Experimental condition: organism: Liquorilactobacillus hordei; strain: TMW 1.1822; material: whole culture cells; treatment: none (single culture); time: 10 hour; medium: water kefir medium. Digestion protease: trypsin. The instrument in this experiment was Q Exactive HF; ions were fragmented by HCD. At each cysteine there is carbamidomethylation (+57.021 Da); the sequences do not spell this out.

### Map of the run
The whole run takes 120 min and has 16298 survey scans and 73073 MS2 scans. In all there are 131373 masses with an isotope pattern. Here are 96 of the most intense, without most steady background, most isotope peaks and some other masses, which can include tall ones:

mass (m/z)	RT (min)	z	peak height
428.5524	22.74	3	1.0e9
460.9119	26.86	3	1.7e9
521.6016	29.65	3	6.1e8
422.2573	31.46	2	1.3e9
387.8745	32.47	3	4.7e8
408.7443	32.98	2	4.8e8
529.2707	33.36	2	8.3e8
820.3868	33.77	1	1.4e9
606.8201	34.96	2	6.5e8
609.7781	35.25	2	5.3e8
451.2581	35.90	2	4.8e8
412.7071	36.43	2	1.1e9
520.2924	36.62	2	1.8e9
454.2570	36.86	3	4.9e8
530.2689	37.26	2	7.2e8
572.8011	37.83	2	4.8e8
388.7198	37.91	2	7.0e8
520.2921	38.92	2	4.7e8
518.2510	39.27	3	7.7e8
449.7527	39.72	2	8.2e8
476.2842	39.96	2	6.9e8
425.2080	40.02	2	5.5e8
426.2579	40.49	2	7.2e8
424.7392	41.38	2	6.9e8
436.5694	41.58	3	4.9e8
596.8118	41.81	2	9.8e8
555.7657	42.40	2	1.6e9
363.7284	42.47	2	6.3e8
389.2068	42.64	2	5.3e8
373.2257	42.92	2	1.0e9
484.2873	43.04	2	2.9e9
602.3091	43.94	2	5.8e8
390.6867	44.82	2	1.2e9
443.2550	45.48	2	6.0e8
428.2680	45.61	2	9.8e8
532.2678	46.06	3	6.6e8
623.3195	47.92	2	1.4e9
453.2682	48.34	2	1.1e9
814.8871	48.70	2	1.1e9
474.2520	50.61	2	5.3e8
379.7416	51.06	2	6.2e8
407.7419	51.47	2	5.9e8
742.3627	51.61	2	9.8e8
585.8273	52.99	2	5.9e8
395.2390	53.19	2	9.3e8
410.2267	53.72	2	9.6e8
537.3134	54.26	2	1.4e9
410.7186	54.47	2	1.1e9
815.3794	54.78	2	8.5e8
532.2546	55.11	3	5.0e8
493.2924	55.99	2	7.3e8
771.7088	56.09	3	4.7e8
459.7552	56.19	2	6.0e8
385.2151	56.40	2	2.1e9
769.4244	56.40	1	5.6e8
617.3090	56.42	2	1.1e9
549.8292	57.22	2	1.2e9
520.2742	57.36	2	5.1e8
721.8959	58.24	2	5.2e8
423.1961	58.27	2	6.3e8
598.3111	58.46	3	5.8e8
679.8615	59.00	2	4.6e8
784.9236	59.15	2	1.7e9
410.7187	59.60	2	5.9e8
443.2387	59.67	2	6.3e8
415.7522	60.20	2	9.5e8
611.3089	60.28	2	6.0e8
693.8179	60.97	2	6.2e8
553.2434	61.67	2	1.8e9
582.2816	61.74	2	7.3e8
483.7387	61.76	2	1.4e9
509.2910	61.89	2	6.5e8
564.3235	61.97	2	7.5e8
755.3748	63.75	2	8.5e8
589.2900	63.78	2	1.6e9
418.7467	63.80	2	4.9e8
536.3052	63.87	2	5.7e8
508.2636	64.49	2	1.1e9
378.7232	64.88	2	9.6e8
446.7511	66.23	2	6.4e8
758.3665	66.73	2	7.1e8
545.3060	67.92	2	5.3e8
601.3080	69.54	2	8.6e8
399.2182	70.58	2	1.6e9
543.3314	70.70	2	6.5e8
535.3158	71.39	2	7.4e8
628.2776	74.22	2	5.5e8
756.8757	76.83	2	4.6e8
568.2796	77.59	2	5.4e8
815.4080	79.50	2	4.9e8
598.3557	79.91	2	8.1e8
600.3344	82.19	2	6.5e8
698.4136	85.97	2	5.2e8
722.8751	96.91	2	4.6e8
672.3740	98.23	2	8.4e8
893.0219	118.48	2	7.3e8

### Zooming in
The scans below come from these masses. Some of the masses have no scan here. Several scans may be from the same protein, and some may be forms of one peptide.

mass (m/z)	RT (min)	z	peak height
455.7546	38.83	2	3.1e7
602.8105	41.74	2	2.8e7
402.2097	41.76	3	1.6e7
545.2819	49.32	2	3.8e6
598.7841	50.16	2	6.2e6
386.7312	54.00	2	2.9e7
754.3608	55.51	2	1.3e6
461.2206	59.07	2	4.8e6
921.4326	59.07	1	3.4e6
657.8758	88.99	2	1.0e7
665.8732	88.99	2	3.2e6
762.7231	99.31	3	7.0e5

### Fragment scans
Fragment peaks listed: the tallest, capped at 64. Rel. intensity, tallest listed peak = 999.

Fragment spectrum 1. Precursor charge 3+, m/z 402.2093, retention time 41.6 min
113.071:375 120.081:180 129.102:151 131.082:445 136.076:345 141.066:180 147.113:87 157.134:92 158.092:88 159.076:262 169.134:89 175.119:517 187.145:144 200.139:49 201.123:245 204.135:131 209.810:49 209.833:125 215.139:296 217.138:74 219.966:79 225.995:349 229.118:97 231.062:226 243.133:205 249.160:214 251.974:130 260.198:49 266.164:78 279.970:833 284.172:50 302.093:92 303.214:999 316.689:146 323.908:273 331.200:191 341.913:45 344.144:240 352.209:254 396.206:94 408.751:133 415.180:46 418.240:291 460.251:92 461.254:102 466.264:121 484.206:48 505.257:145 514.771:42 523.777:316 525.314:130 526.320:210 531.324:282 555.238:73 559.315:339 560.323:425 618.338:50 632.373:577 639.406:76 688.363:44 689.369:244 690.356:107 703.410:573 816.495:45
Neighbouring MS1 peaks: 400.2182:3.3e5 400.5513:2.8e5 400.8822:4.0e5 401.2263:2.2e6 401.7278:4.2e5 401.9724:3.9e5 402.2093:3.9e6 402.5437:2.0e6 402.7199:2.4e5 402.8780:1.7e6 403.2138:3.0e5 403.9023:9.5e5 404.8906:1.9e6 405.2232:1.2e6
Marked peaks: y1 (175.119), y2 (303.214), y3 (418.240), y4 (531.324), y4++ (266.164), y5 (632.373), y5++ (316.689), y6 (703.410), y6++ (352.209), y7 (816.495), y7++ (408.751), y8++ (466.264), y9++ (523.777), b2 (159.076), y1-NH3 (158.092), y9-H2O++ (514.771), b2-H2O (141.066), b5-H2O (484.206), b6-H2O (555.238), a2 (131.082), precursor-H2O+++ (396.206), int TI-CO (187.145), int DL-CO (201.123), int TI (215.139), int DL (229.118), int DD (231.062), int DDL (344.144), int DDLA (415.180)
Best candidate: GTDDLATIDKR [99%]
Source protein: Guanylate kinase (gmk, A0A3Q8CCJ7, Liquorilactobacillus hordei)

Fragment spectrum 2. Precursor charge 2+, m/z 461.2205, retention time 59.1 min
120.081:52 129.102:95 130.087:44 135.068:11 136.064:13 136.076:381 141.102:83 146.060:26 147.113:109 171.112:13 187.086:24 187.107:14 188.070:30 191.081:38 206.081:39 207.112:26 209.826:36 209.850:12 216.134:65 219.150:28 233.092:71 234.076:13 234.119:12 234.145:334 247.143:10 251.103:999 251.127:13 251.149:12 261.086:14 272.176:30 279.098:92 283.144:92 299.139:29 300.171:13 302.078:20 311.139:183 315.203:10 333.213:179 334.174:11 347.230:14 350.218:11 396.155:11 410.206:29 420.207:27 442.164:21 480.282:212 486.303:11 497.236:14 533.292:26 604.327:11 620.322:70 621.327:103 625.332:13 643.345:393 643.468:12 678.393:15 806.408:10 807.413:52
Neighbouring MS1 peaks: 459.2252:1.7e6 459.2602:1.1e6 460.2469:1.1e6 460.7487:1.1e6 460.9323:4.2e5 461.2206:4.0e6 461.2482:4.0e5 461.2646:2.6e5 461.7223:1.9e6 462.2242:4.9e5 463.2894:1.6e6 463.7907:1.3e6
Marked peaks: y1 (147.113), y2 (234.145), y3 (333.213), y4 (480.282), y5 (643.345), y6 (806.408), b2 (279.098), b3 (442.164), y1-H2O (129.102), y1-NH3 (130.087), y2-H2O (216.134), y3-H2O (315.203), y5-H2O (625.332), b2-H2O (261.086), a2 (251.103), int VS (187.107), int FV-CO (219.150), int FV (247.143), int YF-CO (283.144), int YF (311.139), int FVS (334.174), int YFV (410.206), int YFVS (497.236), Imm-F (120.081), Imm-Y (136.076)
Best candidate: DYYFVSK [99%]
Source protein: Guanylate kinase (gmk, A0A3Q8CCJ7, Liquorilactobacillus hordei)

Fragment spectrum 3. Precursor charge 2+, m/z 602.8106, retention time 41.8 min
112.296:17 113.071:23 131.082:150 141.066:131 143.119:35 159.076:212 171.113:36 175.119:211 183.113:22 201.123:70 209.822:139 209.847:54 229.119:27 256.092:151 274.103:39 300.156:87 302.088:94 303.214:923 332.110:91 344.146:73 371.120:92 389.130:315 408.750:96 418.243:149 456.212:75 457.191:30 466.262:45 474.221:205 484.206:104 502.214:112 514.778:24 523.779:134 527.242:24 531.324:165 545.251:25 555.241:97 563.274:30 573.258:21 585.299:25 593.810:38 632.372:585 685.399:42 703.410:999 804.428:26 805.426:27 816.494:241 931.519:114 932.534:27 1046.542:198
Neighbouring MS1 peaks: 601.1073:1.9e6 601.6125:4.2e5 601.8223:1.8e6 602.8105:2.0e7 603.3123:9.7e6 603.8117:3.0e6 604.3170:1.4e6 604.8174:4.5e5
Same neutral mass as scan 1, in a different charge state and at about the same time. Recurring here: scan 1's y3, y4, y5, y6, y7, y7++, y8++ and y9++.
Marked peaks: y1 (175.119), y2 (303.214), y3 (418.243), y4 (531.324), y5 (632.372), y6 (703.410), y7 (816.494), y7++ (408.750), y8 (931.519), y8++ (466.262), y9 (1046.542), y9++ (523.779), b2 (159.076), b3 (274.103), b4 (389.130), b5 (502.214), y6-H2O (685.399), b2-H2O (141.066), b3-H2O (256.092), b4-H2O (371.120), b5-H2O (484.206), b6-H2O (555.241), a2 (131.082), a5 (474.221), precursor-H2O++ (593.810), int DL-CO (201.123), int DL (229.119), int DLA (300.156), int TDD (332.110), int DDL (344.146)
Best candidate: GTDDLATIDKR [99%]
Source protein: Guanylate kinase (gmk, A0A3Q8CCJ7, Liquorilactobacillus hordei)

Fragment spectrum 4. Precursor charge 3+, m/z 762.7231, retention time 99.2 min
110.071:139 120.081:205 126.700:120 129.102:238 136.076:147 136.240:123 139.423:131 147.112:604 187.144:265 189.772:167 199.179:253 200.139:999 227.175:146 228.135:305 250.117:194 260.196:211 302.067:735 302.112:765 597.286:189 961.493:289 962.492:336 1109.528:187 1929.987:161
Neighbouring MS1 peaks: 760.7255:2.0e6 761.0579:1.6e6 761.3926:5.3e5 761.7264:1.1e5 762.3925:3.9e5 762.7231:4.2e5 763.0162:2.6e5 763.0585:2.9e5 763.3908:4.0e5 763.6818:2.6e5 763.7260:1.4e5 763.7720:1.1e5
Marked peaks: none
Best candidate: no confident match

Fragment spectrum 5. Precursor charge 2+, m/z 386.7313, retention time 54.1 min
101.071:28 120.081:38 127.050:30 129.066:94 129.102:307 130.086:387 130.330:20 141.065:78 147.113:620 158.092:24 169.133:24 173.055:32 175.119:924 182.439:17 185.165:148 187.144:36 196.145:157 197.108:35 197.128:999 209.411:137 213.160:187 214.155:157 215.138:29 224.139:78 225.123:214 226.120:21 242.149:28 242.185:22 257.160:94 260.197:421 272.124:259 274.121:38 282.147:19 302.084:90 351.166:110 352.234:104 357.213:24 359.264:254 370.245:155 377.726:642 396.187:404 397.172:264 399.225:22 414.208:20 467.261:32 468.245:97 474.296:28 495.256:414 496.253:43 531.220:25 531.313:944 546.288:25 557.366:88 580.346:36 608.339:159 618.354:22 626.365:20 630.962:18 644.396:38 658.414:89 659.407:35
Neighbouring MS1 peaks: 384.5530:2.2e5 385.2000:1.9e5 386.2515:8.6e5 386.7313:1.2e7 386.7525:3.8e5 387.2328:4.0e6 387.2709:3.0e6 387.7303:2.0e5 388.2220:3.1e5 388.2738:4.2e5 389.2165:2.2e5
Marked peaks: y1 (147.113), y2 (260.197), y3 (359.264), y4 (474.296), y5 (531.313), y6 (644.396), b2 (242.149), y1-H2O (129.102), y1-NH3 (130.086), y2-H2O (242.185), b2-H2O (224.139), b2-NH3 (225.123), b3-NH3 (282.147), b4-H2O (396.187), b4-NH3 (397.172), b5-H2O (495.256), b6-H2O (608.339), a1 (101.071), a2 (214.155), precursor-H2O++ (377.726), int GD (173.055), int VL-CO (185.165), int VL (213.160), int GDV (272.124)
Best candidate: QLGDVLK [99%]
Source protein: Guanylate kinase (gmk, A0A3Q8CCJ7, Liquorilactobacillus hordei)

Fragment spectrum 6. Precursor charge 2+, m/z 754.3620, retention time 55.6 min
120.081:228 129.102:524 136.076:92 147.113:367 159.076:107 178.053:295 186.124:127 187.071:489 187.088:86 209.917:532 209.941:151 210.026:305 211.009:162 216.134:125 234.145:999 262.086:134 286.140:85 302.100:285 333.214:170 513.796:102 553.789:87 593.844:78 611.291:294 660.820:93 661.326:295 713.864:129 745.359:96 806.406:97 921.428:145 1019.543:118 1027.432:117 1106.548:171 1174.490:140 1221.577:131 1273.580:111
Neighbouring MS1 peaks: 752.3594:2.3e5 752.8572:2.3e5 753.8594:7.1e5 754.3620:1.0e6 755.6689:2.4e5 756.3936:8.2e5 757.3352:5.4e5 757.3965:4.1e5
Marked peaks: y1 (147.113), y2 (234.145), y3 (333.214), y6 (806.406), y7 (921.428), y9 (1106.548), y10 (1221.577), y10++ (611.291), y11++ (660.820), b2 (187.071), b3 (286.140), b9 (1027.432), b10 (1174.490), b11 (1273.580), y1-H2O (129.102), y2-H2O (216.134), a2 (159.076), int GK (186.124), Imm-F (120.081), Imm-Y (136.076), y11++ iso1 (661.326)
Best candidate: GEVDGKDYYFVSK via the M+1 peak [99%]
Source protein: Guanylate kinase (gmk, A0A3Q8CCJ7, Liquorilactobacillus hordei)

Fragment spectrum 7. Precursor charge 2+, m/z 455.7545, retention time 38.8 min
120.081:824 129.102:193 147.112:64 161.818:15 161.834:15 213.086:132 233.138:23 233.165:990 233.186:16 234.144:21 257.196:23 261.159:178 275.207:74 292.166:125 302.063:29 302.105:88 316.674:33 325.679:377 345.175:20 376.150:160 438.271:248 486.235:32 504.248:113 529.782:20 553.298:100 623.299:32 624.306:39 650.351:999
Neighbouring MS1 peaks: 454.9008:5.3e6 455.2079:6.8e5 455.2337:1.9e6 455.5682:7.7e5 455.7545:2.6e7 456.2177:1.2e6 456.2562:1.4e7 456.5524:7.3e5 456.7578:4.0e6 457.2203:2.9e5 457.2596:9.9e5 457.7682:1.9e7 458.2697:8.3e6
Marked peaks: y1 (147.112), y2 (275.207), y3 (438.271), y4 (553.298), y5 (650.351), y5++ (325.679), b2 (261.159), y1-H2O (129.102), y2-H2O (257.196), y5-H2O++ (316.674), a2 (233.165), int PD (213.086), int YK (292.166), int PDY (376.150), int PDYK (504.248), Imm-F (120.081)
Best candidate: FLPDYKK [99%]
Source protein: Guanylate kinase (gmk, A0A3Q8CCJ7, Liquorilactobacillus hordei)

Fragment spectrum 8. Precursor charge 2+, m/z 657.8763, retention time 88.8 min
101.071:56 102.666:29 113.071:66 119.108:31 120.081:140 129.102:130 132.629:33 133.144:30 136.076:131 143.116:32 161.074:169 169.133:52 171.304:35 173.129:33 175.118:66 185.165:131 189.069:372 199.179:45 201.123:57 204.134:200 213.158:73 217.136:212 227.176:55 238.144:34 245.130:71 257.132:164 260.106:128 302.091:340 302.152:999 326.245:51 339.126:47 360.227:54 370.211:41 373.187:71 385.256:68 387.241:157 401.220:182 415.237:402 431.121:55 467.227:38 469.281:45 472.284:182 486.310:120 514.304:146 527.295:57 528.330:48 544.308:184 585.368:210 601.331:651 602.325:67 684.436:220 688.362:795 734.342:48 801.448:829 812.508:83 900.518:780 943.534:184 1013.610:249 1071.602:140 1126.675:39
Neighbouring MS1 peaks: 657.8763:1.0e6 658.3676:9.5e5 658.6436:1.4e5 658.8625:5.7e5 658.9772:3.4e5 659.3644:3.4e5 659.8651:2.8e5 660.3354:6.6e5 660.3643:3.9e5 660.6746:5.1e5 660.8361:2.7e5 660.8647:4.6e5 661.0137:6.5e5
Marked peaks: y2 (204.134), y4 (360.227), y6 (544.308), y7 (601.331), y8 (688.362), y9 (801.448), y9++ (401.220), y10 (900.518), y11 (1013.610), y12 (1126.675), b2 (189.069), b3 (302.152), b4 (415.237), b5 (514.304), y1-H2O (129.102), a2 (161.074), a4 (387.241), a5 (486.310), int LS-CO (173.129), int IV-CO (185.165), int LI-CO (199.179), int LS (201.123), int IV (213.158), int LI (227.176), int LIV (326.245)
Best candidate: GMLIVLSGPSGVGK [99%]
Source protein: Guanylate kinase (gmk, A0A3Q8CCJ7, Liquorilactobacillus hordei)
Another precursor seems to contribute: IMQMQVLSPLR, 2+, precursor 658.36. Ions: y1 (175.118), b2 (245.130), b3 (373.187), y3 (385.256), y4 (472.284), y5 (585.368), y6 (684.436), y8 (943.534), y9 (1071.602)

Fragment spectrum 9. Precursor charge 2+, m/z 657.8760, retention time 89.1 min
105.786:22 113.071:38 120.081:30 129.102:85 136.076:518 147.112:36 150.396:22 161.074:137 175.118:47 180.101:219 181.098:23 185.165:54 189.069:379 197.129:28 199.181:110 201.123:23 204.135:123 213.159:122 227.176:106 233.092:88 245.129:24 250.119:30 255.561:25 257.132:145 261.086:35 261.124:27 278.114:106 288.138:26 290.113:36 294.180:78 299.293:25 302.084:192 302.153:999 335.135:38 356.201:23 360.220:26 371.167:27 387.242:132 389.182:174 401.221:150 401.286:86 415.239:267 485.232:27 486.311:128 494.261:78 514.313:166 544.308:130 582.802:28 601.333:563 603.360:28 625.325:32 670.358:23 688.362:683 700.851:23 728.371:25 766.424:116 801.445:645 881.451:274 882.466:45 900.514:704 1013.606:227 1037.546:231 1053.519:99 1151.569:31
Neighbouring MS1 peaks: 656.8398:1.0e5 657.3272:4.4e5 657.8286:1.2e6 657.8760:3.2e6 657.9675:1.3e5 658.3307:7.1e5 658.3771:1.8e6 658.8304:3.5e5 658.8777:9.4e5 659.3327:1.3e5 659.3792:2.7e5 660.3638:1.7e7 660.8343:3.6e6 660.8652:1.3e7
Same precursor as scan 8 and at about the same time. Recurring here: scan 8's y4, y6, y7, y8, y9, y9++, y10 and y11.
Marked peaks: y1 (147.112), y2 (204.135), y4 (360.220), y6 (544.308), y7 (601.333), y8 (688.362), y9 (801.445), y9++ (401.221), y10 (900.514), y11 (1013.606), b2 (189.069), b3 (302.153), b4 (415.239), b5 (514.313), y1-H2O (129.102), y8-H2O (670.358), a2 (161.074), a4 (387.242), a5 (486.311), int IV-CO (185.165), int LI-CO (199.181), int LS (201.123), int IV (213.159), int LI (227.176)
Best candidate: GMLIVLSGPSGVGK [99%]
Source protein: Guanylate kinase (gmk, A0A3Q8CCJ7, Liquorilactobacillus hordei)

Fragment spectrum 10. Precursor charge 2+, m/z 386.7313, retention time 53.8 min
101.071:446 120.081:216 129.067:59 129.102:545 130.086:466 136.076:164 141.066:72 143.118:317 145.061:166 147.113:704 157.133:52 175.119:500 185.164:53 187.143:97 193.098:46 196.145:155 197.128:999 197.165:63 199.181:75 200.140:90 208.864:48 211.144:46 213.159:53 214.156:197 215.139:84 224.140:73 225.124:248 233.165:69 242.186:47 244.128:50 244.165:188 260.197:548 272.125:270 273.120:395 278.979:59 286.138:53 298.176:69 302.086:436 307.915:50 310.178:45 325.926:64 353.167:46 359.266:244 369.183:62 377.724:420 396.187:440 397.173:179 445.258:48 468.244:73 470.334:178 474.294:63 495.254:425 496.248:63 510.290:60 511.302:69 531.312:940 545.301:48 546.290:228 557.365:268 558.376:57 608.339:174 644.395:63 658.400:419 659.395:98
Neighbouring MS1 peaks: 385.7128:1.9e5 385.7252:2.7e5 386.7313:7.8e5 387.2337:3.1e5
Same precursor as scan 5 and at about the same time. Shared peaks include scan 5's y1, y2, y3, y4, y5 and y6.
Marked peaks: y1 (147.113), y2 (260.197), y3 (359.266), y4 (474.294), y5 (531.312), y6 (644.395), y1-H2O (129.102), y1-NH3 (130.086), y2-H2O (242.186), b2-H2O (224.140), b2-NH3 (225.124), b4-H2O (396.187), b4-NH3 (397.173), b5-H2O (495.254), b6-H2O (608.339), a1 (101.071), a2 (214.156), precursor-H2O++ (377.724), int VL-CO (185.164), int VL (213.159), int GDV (272.125), int LGD (286.138)
Best candidate: QLGDVLK [99%]
Source protein: Guanylate kinase (gmk, A0A3Q8CCJ7, Liquorilactobacillus hordei)

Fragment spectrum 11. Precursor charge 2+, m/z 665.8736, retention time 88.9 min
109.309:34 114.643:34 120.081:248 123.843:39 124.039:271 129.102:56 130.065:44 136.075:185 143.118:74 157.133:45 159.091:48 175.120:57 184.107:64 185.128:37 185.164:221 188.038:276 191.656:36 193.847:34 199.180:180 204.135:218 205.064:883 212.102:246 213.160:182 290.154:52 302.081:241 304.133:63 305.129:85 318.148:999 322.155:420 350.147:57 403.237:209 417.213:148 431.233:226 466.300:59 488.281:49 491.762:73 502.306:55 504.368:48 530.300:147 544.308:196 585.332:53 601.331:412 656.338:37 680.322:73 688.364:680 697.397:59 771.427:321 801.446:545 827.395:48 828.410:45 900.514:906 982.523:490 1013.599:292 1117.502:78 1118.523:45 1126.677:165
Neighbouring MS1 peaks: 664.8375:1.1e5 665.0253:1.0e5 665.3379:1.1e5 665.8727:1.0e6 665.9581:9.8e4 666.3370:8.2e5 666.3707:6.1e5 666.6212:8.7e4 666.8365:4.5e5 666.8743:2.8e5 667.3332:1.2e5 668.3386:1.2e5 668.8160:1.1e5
Relative to scan 8, the neutral mass is about 15.99 Da heavier. Shared peaks include that scan's y2, y6, y7, y8, y9, y10, y11 and y12. Shifted by that mass: scan 8's b2 to 205.064, b3 to 318.148, b4 to 431.233, b5 to 530.300.
Marked peaks: y2 (204.135), y6 (544.308), y7 (601.331), y8 (688.364), y9 (801.446), y10 (900.514), y11 (1013.599), y12 (1126.677), b2 (205.064), b3 (318.148), b4 (431.233), b5 (530.300), y1-H2O (129.102), b5-CH4SO (466.300), a3 (290.154), a4 (403.237), a5 (502.306), int IV-CO (185.164), int IV (213.160)
Best candidate: GM[Oxidation]LIVLSGPSGVGK [99%]
Source protein: Guanylate kinase (gmk, A0A3Q8CCJ7, Liquorilactobacillus hordei)

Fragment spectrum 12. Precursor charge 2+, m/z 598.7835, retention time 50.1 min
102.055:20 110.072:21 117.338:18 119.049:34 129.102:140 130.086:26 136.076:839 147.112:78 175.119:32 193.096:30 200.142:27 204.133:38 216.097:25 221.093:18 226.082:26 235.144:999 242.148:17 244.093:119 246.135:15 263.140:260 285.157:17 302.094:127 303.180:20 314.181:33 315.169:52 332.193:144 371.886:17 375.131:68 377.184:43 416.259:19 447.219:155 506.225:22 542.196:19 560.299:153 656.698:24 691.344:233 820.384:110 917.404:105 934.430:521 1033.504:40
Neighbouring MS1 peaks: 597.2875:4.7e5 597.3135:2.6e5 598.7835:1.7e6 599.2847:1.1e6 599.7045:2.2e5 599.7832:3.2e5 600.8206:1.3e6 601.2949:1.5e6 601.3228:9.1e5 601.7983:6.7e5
Marked peaks: y1 (147.112), y2 (204.133), y3 (332.193), y4 (447.219), y5 (560.299), y6 (691.344), y7 (820.384), y8 (934.430), y9 (1033.504), b2 (263.140), b3 (377.184), b4 (506.225), y1-H2O (129.102), y1-NH3 (130.086), y3-H2O (314.181), y3-NH3 (315.169), y8-NH3 (917.404), a2 (235.144), int NE-CO (216.097), int NE-H2O (226.082), int NE (244.093), int NEM (375.131), Imm-E (102.055), Imm-Y (136.076)
Best candidate: YVNEMLDQGK [99%]
Source protein: Guanylate kinase (gmk, A0A3Q8CCJ7, Liquorilactobacillus hordei)

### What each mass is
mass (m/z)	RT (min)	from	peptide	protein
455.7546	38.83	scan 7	FLPDYKK	gmk
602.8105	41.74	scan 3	GTDDLATIDKR	gmk
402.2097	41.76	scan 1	GTDDLATIDKR	gmk
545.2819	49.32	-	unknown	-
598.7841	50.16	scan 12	YVNEMLDQGK	gmk
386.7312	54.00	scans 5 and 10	QLGDVLK	gmk
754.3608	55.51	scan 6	GEVDGKDYYFVSK via the M+1 peak	gmk
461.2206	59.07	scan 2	DYYFVSK	gmk
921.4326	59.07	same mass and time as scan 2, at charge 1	DYYFVSK	gmk
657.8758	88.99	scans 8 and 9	GMLIVLSGPSGVGK	gmk
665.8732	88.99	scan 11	GM[Oxidation]LIVLSGPSGVGK	gmk
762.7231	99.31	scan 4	unknown	-

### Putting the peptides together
- Scans 1, 2, 3, 5, 6, 7, 8, 9, 10, 11 and 12: 7 peptides of Guanylate kinase (gmk, A0A3Q8CCJ7, Liquorilactobacillus hordei). These scans cover residues 5-18, 47-59, 88-97, 139-149 and 193-206 of its 206 residues.